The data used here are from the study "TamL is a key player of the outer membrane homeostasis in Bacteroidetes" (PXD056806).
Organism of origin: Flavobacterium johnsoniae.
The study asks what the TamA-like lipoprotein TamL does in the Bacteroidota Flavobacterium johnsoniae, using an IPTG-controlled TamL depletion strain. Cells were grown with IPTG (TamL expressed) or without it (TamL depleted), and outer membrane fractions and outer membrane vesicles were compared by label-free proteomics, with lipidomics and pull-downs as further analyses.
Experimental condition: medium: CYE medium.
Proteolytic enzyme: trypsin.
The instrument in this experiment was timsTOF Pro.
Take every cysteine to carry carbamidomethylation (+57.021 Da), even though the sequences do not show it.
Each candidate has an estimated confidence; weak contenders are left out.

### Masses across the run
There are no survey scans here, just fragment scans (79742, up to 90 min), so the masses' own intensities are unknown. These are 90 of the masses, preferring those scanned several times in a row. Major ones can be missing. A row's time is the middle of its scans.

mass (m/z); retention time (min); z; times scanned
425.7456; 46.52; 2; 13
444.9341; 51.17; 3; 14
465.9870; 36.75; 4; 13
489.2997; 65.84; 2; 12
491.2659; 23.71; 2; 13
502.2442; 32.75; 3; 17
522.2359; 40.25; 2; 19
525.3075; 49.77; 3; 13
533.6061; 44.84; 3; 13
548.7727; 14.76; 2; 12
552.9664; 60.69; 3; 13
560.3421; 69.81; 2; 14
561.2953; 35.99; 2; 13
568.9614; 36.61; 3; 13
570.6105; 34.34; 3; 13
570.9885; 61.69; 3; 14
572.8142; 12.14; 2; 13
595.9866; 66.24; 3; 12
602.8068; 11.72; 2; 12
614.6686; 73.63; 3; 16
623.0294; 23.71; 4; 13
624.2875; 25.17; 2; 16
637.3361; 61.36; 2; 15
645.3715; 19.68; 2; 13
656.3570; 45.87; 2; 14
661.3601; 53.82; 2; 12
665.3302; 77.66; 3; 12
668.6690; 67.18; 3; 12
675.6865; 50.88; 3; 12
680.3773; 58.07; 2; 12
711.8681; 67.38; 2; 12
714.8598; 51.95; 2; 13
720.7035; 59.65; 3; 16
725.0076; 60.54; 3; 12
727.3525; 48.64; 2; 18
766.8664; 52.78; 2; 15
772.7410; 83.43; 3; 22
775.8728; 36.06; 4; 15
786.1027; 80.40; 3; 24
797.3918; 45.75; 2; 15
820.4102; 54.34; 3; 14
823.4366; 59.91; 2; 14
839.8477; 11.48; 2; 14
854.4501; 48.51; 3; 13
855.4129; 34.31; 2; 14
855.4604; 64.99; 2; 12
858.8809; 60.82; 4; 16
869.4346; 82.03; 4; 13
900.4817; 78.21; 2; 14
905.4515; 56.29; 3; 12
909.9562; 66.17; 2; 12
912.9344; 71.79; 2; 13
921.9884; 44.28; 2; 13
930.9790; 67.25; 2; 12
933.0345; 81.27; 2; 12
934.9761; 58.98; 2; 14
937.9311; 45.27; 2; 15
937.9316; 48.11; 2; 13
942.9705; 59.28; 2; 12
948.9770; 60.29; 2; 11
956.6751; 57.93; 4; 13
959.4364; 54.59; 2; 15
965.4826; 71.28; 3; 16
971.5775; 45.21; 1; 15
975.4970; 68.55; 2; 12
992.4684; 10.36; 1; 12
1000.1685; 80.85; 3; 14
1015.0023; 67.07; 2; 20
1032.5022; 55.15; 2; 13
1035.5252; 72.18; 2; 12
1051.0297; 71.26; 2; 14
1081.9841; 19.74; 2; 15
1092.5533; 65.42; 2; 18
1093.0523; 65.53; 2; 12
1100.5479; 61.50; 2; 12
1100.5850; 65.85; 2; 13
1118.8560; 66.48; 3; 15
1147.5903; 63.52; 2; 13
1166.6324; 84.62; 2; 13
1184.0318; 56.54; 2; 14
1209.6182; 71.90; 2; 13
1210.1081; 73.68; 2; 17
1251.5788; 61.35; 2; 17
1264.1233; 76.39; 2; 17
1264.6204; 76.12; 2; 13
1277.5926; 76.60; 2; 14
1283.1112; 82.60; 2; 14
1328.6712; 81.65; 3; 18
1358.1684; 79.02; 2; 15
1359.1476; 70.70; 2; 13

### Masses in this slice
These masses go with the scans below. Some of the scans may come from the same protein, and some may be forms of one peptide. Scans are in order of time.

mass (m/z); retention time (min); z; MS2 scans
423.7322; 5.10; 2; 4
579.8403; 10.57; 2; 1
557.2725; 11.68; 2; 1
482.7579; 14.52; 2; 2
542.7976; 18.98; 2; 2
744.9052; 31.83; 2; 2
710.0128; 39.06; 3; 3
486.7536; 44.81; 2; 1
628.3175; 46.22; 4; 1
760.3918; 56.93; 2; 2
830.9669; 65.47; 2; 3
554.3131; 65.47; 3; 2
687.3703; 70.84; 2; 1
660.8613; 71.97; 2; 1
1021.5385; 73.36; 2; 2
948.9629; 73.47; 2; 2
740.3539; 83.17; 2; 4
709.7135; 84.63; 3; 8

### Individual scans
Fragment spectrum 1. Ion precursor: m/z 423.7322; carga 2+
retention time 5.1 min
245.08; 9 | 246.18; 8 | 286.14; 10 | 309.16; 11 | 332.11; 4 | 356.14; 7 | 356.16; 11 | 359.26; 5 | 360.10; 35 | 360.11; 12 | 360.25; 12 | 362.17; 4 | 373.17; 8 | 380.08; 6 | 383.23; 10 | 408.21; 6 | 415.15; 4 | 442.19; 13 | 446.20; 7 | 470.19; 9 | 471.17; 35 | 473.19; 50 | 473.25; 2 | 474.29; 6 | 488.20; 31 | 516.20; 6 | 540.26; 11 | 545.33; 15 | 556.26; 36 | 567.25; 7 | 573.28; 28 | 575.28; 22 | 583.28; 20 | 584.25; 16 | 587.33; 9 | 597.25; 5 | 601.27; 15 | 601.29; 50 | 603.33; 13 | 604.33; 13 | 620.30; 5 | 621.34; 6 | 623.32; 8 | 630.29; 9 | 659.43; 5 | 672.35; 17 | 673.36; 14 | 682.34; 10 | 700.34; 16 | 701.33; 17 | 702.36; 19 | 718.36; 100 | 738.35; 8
Top hit: KDEDLVK - confident
Peak assignments: 245.08: DE internal, 246.18: y2+, 356.14: b3-NH3+, 359.26: y3+, 360.10: DED internal, 373.17: b3+, 470.19: b4-H2O+, 471.17: b4-NH3+, 473.19: DEDL internal, 474.29: y4+, 488.20: b4+, 573.28: a5+, 583.28: b5-H2O+, 584.25: b5-NH3+, 601.29: b5+, 603.33: y5+, 682.34: b6-H2O+, 700.34: b6+, 701.33: y6-NH3+, 718.36: y6+

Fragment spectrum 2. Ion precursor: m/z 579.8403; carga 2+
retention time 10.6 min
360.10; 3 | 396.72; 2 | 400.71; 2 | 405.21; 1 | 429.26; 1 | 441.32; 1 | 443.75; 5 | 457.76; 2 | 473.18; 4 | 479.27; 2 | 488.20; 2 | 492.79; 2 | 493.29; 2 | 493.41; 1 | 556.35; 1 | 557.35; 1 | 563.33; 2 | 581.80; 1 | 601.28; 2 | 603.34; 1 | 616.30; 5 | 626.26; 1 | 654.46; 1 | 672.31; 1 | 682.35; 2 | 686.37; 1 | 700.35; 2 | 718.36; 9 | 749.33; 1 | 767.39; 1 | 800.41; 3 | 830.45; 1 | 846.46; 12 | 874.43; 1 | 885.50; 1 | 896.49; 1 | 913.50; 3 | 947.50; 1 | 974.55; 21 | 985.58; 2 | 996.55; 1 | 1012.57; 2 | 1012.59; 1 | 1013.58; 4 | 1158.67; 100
Against scan 1, this peptide measures about 312.22 Da heavier. Shared peaks include scan 1's y5+ and y6+. Moved by the same mass: that scan's b4+ to 800.41 (b7+ here), b5+ to 913.50 (b8+ here), b6+ to 1012.57 (b9+ here).
Top hit: AIKKDEDLVK - confident
Peak assignments: 400.71: b7++, 441.32: b4+, 473.18: DEDL internal, 479.27: y8-NH3++, 556.35: b5+, 603.34: y5+, 700.35: y6-H2O+, 718.36: y6+, 800.41: b7+, 846.46: y7+, 885.50: a8+, 896.49: b8-NH3+, 913.50: b8+, 974.55: y8+, 1012.57: b9+, 1158.67: p+

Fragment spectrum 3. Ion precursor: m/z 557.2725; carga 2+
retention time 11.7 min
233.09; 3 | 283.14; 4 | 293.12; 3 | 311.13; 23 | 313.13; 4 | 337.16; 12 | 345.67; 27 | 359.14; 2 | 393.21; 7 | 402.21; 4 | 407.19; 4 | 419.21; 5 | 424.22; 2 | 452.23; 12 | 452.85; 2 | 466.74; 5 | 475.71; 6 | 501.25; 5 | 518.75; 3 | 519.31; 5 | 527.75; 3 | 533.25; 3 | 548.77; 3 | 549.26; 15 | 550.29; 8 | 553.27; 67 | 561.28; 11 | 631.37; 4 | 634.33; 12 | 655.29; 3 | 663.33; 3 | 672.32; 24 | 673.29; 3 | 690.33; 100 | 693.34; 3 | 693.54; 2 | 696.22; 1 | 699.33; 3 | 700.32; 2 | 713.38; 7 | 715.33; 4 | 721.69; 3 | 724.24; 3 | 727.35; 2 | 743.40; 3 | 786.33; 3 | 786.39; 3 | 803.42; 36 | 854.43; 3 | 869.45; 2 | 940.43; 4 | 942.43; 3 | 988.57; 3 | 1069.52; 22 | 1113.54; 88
Top hit: none found

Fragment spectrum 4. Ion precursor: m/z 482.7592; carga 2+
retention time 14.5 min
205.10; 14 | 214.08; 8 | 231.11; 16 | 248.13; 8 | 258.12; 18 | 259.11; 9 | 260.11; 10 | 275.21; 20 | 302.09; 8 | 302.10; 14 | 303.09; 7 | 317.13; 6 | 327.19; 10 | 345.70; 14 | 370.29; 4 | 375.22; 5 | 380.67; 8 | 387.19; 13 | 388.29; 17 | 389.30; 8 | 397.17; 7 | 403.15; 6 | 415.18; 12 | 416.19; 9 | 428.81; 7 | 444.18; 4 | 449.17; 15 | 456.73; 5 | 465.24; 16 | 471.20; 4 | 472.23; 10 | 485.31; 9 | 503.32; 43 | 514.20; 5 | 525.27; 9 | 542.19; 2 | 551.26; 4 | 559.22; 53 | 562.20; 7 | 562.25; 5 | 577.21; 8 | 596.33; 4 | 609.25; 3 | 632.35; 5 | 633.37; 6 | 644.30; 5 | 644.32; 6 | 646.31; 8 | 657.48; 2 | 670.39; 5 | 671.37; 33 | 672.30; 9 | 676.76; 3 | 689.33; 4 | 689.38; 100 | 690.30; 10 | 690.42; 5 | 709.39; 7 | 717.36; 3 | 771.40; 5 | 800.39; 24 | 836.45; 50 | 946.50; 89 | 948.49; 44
Top hit: QFGEDLKK - confident
Peak assignments: 205.10: FG internal, 248.13: a2+, 258.12: b2-H2O+, 259.11: b2-NH3+, 275.21: y2+, 302.10: GED internal, 388.29: y3+, 415.18: GEDL internal, 449.17: FGED internal, 485.31: y4-H2O+, 503.32: y4+, 559.22: b5-H2O+, 632.35: y5+, 671.37: y6-H2O+, 672.30: b6-H2O+, 689.38: y6+, 690.30: b6+, 800.39: b7-H2O+, 836.45: y7+

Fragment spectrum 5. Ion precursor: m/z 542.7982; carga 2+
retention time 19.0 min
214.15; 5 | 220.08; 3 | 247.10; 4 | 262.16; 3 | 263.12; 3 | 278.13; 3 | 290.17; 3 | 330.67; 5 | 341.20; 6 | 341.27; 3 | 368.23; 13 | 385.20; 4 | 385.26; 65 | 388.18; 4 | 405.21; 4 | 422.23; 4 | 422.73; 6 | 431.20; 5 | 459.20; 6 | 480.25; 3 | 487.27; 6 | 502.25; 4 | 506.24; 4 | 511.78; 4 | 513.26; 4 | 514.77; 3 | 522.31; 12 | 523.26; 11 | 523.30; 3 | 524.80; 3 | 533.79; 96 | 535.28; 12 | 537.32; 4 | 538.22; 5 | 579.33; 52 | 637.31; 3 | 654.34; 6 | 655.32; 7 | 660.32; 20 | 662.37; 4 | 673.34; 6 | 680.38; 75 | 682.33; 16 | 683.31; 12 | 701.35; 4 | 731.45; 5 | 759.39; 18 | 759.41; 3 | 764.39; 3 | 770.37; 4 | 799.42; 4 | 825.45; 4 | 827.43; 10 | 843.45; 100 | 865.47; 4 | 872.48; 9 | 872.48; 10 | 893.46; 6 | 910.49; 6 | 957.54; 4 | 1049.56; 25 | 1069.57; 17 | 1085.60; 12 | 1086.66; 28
Top hit: QIYTGHPLR - confident
Peak assignments: 214.15: a2+, 290.17: y5++, 368.23: y3-NH3+, 385.26: y3+, 388.18: b3-NH3+, 405.21: b3+, 422.23: y7++, 459.20: YTGH internal, 522.31: y4+, 533.79: p-H2O++, 579.33: y5+, 662.37: y6-H2O+, 680.38: y6+, 682.33: b6-H2O+, 683.31: b6-NH3+, 825.45: y7-H2O+, 843.45: y7+, 893.46: b8-NH3+, 910.49: b8+

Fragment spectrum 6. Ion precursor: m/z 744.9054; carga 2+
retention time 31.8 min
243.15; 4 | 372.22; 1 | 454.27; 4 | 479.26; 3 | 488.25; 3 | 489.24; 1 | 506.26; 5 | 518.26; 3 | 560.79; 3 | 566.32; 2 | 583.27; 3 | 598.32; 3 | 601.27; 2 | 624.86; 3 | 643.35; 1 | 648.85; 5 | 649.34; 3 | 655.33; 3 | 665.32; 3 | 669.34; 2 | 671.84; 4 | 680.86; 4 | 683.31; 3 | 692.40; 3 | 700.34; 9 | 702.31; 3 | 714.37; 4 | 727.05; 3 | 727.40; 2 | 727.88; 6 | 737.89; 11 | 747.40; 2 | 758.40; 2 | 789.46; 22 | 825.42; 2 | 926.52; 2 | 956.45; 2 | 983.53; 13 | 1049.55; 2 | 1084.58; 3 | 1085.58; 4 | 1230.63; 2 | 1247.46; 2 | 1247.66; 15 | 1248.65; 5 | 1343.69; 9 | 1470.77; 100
Against scan 5, this peptide measures about 404.21 Da heavier. Moved by the same mass: that scan's y3+ to 789.46 (y6+ here), y4+ to 926.52 (y7+ here), y5+ to 983.53 (y8+ here), y6+ to 1084.58 (y9+ here), y7+ to 1247.66 (y10+ here).
Top hit: QIYTGHPLREFK - confident
Peak assignments: 488.25: b4-H2O+, 489.24: b4-NH3+, 506.26: b4+, 598.32: b10++, 643.35: PLREF internal, 671.84: b11++, 680.86: y11++, 683.31: b6-NH3+, 692.40: y5+, 700.34: b6+, 789.46: y6+, 926.52: y7+, 983.53: y8+, 1049.55: b9-NH3+, 1084.58: y9+, 1085.58: y9+ iso1, 1230.63: y10-NH3+, 1247.66: y10+, 1343.69: y11-NH3+

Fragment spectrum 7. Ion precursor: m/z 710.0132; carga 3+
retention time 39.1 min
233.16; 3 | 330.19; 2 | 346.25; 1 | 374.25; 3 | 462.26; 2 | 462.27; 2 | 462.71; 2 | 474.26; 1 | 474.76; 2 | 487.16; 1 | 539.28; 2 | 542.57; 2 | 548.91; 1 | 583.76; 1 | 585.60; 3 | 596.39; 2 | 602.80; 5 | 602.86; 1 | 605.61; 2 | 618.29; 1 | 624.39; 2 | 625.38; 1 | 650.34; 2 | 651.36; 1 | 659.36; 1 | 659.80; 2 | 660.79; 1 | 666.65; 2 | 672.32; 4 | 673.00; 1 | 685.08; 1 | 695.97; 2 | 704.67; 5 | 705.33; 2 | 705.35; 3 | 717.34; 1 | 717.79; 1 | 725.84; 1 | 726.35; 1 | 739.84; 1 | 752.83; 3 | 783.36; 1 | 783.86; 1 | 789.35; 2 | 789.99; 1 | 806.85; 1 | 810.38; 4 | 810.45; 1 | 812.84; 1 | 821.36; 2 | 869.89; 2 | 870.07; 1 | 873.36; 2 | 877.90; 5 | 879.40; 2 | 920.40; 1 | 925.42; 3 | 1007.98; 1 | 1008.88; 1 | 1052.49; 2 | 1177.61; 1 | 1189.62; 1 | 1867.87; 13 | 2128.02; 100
Top hit: LFILHADHEQNCSTSTVR - confident
Peak assignments: 233.16: a2+, 346.25: a3+, 374.25: b3+, 462.27: y4+, 462.71: y8++, 474.26: b8++, 474.76: b8++ iso1, 585.60: y15+++, 602.80: b10++, 624.39: b5+, 650.34: y6+, 659.80: y11++, 672.32: y17+++, 739.84: b12++, 752.83: y13++, 783.36: b13++, 783.86: b13++ iso1, 810.38: y7+, 810.45: b7+, 812.84: y14-NH3++, 821.36: y14++, 877.90: y15++, 925.42: y16-H2O++, 1007.98: y17++, 1052.49: y9+, 1867.87: y16+, 2128.02: p+

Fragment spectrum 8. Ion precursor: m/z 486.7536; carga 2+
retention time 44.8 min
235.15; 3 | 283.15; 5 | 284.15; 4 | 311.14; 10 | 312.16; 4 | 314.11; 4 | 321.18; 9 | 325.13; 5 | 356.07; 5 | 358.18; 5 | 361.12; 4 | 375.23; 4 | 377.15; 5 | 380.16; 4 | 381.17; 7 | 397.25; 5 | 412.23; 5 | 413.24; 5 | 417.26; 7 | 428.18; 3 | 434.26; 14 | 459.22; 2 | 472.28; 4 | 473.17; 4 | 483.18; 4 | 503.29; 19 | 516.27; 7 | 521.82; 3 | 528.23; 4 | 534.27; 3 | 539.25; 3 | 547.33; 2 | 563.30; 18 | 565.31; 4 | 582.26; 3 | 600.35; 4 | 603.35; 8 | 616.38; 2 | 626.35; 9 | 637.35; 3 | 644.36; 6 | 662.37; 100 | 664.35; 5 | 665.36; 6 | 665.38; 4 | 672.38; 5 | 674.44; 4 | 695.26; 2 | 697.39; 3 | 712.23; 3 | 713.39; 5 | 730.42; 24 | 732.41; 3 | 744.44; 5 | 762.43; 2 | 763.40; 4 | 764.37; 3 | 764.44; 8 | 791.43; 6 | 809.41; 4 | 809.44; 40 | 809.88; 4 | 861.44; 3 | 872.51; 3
Top hit: YFVELSSK - confident
Peak assignments: 311.14: b2+, 321.18: y3+, 434.26: y4+, 539.25: b4+, 563.30: y5+, 644.36: y6-H2O+, 662.37: y6+, 791.43: y7-H2O+, 809.44: y7+

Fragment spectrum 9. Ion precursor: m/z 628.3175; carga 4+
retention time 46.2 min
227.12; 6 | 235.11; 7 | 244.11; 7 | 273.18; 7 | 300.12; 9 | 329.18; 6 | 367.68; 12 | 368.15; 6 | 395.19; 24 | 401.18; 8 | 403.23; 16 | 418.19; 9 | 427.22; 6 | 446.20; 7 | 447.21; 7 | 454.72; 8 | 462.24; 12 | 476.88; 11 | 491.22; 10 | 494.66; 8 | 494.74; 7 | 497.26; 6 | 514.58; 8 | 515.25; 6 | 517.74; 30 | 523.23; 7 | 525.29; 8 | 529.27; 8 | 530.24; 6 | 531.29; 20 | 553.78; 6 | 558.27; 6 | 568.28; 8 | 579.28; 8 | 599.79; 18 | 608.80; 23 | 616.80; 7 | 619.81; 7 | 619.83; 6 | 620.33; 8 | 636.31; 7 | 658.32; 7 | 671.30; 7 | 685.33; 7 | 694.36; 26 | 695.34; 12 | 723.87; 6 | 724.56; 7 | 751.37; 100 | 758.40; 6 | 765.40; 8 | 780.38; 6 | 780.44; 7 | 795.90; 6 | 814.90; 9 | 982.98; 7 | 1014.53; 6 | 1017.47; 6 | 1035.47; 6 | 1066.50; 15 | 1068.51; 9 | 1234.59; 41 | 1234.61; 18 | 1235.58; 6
Top hit: VTPHHGGQGYVTPIDSIGYQAANK - fairly confident
Peak assignments: 367.68: y7-NH3++, 403.23: y4+, 427.22: TPID internal, 517.74: b10++, 531.29: y5+, 558.27: b11-H2O++, 608.80: b12-H2O++, 694.36: y6+, 751.37: y7+, 780.38: b15++, 814.90: b16-H2O++, 1017.47: b10-NH3+, 1066.50: y10+, 1234.59: b12+

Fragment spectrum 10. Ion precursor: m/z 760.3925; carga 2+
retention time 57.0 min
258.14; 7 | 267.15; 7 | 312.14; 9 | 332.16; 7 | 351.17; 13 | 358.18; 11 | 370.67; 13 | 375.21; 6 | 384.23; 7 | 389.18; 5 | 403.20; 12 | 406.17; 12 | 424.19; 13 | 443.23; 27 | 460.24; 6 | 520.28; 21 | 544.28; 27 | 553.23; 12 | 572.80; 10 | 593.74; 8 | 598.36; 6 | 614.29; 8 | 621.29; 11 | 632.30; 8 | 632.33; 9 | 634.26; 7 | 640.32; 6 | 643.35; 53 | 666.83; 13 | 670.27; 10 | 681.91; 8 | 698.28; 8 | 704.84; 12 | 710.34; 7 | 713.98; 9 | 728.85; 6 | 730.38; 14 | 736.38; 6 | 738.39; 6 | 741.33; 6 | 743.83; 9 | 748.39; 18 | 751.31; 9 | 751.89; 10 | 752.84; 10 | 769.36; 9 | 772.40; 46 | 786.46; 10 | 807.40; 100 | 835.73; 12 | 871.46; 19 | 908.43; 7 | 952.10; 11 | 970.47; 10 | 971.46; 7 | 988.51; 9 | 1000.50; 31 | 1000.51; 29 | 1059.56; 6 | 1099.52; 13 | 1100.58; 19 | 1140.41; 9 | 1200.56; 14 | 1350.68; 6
Top hit: GLSYVEVEVTGPNR - confident
Peak assignments: 258.14: b3+, 403.20: b4-H2O+, 443.23: y4+, 520.28: b5+, 544.28: y5+, 643.35: y6+, 666.83: y12-NH3++, 730.38: b7-H2O+, 748.39: b7+, 751.89: p-NH3++, 772.40: y7+, 871.46: y8+, 1000.51: y9+

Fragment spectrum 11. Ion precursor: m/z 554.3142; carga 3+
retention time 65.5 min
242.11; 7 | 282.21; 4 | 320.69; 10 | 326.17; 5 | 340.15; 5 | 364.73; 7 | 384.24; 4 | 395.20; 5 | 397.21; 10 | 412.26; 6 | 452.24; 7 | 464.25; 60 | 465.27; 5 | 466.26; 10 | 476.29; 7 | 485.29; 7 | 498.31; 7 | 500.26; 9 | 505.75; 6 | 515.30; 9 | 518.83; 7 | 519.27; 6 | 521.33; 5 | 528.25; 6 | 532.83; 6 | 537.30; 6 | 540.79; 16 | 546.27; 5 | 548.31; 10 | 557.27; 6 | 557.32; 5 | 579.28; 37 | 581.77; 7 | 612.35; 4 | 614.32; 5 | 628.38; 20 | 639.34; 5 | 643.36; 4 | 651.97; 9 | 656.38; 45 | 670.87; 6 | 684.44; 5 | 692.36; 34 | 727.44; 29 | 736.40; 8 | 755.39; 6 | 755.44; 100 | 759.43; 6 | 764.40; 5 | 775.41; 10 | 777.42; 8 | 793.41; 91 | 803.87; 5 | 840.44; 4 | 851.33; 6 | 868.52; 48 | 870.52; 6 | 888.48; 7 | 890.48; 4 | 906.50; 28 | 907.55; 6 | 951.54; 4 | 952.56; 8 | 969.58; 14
Top hit: LRDLTGVITIDPGYK - confident
Peak assignments: 397.21: y7++, 464.25: y4+, 476.29: b9-H2O++, 485.29: b9++, 498.31: b4+, 532.83: b10-H2O++, 548.31: p-H2O+++, 579.28: y5+, 628.38: a6+, 639.34: b6-NH3+, 656.38: b6+, 692.36: y6+, 755.44: b7+, 775.41: y7-H2O+, 793.41: y7+, 868.52: b8+, 888.48: y8-H2O+, 906.50: y8+, 951.54: b9-H2O+, 952.56: b9-NH3+, 969.58: b9+

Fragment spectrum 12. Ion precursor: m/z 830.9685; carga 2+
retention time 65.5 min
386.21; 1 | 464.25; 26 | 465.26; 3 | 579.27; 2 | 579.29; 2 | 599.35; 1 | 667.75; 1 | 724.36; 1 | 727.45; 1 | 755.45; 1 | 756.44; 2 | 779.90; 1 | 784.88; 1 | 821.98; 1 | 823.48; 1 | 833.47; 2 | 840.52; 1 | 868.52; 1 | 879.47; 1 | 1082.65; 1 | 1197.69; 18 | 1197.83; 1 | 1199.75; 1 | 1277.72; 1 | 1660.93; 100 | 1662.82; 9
The same neutral mass as scan 11, at another charge and at about the same time. Recurring here: that scan's b8+, y4+ and y5+.
Top hit: LRDLTGVITIDPGYK - fairly confident
Peak assignments: 464.25: y4+, 579.27: y5+, 599.35: b5+, 840.52: a8+, 868.52: b8+, 1082.65: b10+, 1197.69: b11+, 1660.93: p+

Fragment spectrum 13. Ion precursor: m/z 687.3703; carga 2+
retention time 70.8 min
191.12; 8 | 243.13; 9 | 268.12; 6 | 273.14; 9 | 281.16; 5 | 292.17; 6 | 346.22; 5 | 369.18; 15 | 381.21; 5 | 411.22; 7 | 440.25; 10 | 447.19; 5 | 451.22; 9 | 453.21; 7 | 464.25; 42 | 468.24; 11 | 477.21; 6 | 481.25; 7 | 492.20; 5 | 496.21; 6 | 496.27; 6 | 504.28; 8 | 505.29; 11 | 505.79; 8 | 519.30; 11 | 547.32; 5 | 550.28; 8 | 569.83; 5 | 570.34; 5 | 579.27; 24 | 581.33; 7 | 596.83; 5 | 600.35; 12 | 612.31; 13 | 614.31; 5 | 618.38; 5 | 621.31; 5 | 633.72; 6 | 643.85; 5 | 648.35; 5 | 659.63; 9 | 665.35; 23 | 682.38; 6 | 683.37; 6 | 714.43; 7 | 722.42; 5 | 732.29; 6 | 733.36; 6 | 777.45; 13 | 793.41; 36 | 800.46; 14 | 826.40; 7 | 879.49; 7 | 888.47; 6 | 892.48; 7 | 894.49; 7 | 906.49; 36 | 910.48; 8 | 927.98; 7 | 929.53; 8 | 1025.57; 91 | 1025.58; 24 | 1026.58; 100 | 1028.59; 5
Relative to scan 11, this peptide measures about 287.19 Da lighter. The peaks in common include scan 11's y4+, y5+, y7+ and y8+. Shifted by that mass: scan 11's b6+ to 369.18 (b4+ here), b7+ to 468.24 (b5+ here), b8+ to 581.33 (b6+ here), b9+ to 682.38 (b7+ here).
Top hit: DLT[Dehydrated]GVITIDPGYK - tentative; else D[Dehydrated]LTGVITIDPGYK - doubtful
Peak assignments (first sequence): 292.17: y2-H2O+, 369.18: b4+, 440.25: a5+, 464.25: y4+, 468.24: b5+, 579.27: y5+, 581.33: b6+, 682.38: b7+, 777.45: b8-H2O+, 793.41: y7+, 888.47: y8-H2O+, 892.48: b9-H2O+, 906.49: y8+, 910.48: b9+

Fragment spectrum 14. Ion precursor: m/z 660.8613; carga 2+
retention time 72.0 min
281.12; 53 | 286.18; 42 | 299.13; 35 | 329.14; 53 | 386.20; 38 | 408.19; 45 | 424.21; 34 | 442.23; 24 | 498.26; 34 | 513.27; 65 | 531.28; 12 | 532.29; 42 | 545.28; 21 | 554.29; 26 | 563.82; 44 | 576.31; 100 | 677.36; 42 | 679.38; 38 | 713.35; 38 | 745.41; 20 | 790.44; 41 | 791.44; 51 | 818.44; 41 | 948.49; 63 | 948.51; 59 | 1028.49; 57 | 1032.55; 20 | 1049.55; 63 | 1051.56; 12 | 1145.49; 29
Top hit: SALTSALTAFNPK - fairly confident
Peak assignments: 286.18: ALT internal, 442.23: b5-H2O+, 513.27: b6-H2O+, 531.28: b6+, 576.31: y5+, 677.36: y6+, 745.41: b8+, 790.44: y7+, 948.51: y9+, 1049.55: y10+

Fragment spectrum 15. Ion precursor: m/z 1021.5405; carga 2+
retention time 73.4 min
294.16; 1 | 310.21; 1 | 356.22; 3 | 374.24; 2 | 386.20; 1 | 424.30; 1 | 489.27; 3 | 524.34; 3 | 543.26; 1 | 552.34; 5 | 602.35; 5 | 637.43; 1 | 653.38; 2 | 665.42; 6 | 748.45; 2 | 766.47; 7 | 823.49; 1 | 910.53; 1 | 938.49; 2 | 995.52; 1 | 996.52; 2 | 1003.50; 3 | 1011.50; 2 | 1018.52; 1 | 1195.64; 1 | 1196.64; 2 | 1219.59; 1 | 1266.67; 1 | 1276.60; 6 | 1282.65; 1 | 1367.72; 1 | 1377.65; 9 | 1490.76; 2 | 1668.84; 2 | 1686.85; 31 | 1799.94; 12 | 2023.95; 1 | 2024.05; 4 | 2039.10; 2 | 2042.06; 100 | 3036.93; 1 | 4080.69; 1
Top hit: IELPVITGSENESAIDINK - confident
Peak assignments: 310.21: LPV internal, 356.22: b3+, 374.24: y3+, 489.27: y4+, 524.34: a5+, 552.34: b5+, 602.35: y5+, 637.43: a6+, 665.42: b6+, 748.45: b7-H2O+, 766.47: b7+, 823.49: b8+, 910.53: b9+, 1003.50: y9+, 1219.59: y11+, 1276.60: y12+, 1282.65: b12+, 1377.65: y13+, 1490.76: y14+, 1668.84: b16+, 1686.85: y16+, 1799.94: y17+, 2042.06: p+
Further peaks fit a co-eluting peptide: VGDAAQMTASLGASYEVLTR [z=2] - 938.49: y8+, 995.52: y9+, 1195.64: y11+, 1266.67: y12+, 1367.72: y13+

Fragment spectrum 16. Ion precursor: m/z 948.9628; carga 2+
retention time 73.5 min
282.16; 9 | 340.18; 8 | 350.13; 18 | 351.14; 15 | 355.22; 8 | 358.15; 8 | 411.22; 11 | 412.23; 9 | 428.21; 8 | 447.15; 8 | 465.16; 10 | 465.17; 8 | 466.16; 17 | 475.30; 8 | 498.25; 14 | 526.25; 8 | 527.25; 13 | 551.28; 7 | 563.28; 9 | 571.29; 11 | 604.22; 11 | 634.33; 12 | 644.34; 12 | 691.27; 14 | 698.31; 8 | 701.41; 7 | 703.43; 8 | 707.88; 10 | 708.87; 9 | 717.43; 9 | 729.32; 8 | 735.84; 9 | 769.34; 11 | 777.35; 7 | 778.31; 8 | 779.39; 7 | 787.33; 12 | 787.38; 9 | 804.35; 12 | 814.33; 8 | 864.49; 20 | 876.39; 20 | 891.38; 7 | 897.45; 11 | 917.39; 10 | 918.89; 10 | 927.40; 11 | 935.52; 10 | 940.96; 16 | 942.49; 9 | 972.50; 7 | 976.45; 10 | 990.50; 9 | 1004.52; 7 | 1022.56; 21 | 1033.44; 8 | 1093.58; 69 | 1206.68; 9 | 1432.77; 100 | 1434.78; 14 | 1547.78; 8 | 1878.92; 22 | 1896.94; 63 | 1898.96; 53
Top hit: SDFDPELASAYNLEVVK - confident
Peak assignments: 447.15: b4-H2O+, 465.16: b4+, 498.25: PELAS internal, 691.27: b6+, 701.41: y6+, 707.88: y13-H2O++, 804.35: b7+, 864.49: y7+, 935.52: y8+, 1004.52: y9-H2O+, 1022.56: y9+, 1033.44: b10+, 1093.58: y10+, 1206.68: y11+, 1432.77: y13+, 1547.78: y14+

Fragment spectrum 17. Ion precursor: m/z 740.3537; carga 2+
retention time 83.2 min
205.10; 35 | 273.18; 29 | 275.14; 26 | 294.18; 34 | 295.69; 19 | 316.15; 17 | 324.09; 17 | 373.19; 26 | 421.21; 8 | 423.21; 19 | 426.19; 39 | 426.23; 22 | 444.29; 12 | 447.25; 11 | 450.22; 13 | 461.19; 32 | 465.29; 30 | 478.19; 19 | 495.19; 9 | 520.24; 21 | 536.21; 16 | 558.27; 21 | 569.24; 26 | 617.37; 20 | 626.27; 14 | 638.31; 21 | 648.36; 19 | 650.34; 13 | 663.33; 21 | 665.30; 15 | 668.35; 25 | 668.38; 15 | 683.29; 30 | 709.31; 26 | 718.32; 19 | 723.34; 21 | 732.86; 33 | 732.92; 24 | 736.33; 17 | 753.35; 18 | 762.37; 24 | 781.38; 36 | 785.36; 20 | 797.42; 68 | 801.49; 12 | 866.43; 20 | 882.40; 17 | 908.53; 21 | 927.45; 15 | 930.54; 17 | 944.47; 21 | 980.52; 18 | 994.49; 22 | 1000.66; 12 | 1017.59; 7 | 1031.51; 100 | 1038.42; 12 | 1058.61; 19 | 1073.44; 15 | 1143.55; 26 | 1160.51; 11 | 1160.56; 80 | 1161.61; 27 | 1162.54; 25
Top hit: GYVESFMQLMFK - fairly confident
Peak assignments: 294.18: y2+, 316.15: VES internal, 495.19: ESFM internal, 665.30: b6-H2O+, 683.29: b6+, 797.42: y6+, 927.45: y7-NH3+, 944.47: y7+, 1031.51: y8+, 1160.56: y9+

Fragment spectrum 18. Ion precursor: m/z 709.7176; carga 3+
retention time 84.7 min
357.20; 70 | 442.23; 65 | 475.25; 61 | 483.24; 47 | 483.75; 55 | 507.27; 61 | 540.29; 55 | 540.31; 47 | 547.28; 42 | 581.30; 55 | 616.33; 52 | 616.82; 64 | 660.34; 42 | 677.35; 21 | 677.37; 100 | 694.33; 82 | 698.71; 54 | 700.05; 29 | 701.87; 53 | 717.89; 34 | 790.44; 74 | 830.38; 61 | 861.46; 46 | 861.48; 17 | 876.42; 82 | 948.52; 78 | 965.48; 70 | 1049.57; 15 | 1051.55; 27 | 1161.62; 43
Compared with scan 14, this peptide measures about 806.42 Da heavier. The peaks in common include scan 14's y6+, y7+, y9+ and y10+.
Top hit: TAHPMGVLSALTSALTAFNPK - fairly confident
Peak assignments: 483.24: b10++, 581.30: b12-H2O++, 660.34: y6-NH3+, 677.37: y6+, 694.33: b7+, 790.44: y7+, 861.48: y8+, 876.42: b9-H2O+, 948.52: y9+, 965.48: b10+, 1049.57: y10+, 1161.62: b12-H2O+

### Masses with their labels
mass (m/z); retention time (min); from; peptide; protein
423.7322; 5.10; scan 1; KDEDLVK; Transcription termination factor Rho (A0A1M5INY9)
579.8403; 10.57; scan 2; AIKKDEDLVK; Transcription termination factor Rho (A0A1M5INY9)
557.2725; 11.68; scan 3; no label; -
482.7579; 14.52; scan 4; QFGEDLKK; Roadblock/LAMTOR2 domain-containing protein (A0A1M5MZM2)
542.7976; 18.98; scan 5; QIYTGHPLR; Citrate synthase (A0A1M5L6G4)
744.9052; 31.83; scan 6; QIYTGHPLREFK; Citrate synthase (A0A1M5L6G4)
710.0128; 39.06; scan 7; LFILHADHEQNCSTSTVR; Citrate synthase (A0A1M5L6G4)
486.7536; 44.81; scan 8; YFVELSSK; Peptidase subfamily M20A peptidase dimerisation domain protein (A5FK78)
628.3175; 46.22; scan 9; VTPHHGGQGYVTPIDSIGYQAANK; Peptidase subfamily M20A peptidase dimerisation domain protein (A5FK78)
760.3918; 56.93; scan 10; GLSYVEVEVTGPNR; Peptidase subfamily M20A peptidase dimerisation domain protein (A5FK78)
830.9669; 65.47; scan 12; LRDLTGVITIDPGYK; Citrate synthase (A0A1M5L6G4)
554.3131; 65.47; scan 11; LRDLTGVITIDPGYK; Citrate synthase (A0A1M5L6G4)
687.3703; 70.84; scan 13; DLT[Dehydrated]GVITIDPGYK (site uncertain); Citrate synthase (A0A1M5L6G4)
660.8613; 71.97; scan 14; SALTSALTAFNPK; Citrate synthase (A0A1M5L6G4)
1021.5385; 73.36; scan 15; IELPVITGSENESAIDINK; Citrate synthase (A0A1M5L6G4)
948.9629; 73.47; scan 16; SDFDPELASAYNLEVVK; Roadblock/LAMTOR2 domain-containing protein (A0A1M5MZM2)
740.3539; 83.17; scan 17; GYVESFMQLMFK; Citrate synthase (A0A1M5L6G4)
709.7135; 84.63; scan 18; TAHPMGVLSALTSALTAFNPK; Citrate synthase (A0A1M5L6G4)

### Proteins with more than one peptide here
- Scans 1 and 2: 2 peptides of Transcription termination factor Rho (SAMN05444388_102193, A0A1M5INY9). These scans cover residues 123-132 of its 138 residues.
- Scans 4 and 16: 2 peptides of Roadblock/LAMTOR2 domain-containing protein (SAMN05444388_104369, A0A1M5MZM2). These scans cover residues 7-14 and 40-56 of its 125 residues.
- Scans 5, 6, 7, 11, 12, 13, 14, 15, 17 and 18: 9 peptides of Citrate synthase (SAMN05444388_103357, A0A1M5L6G4). These scans cover residues 14-47, 127-147, 192-203, 222-239 and 411-422 of its 425 residues.
- Scans 8, 9 and 10: 3 peptides of Peptidase subfamily M20A peptidase dimerisation domain protein (Fjoh_1360, A5FK78). These scans cover residues 202-215, 363-386 and 456-463 of its 463 residues.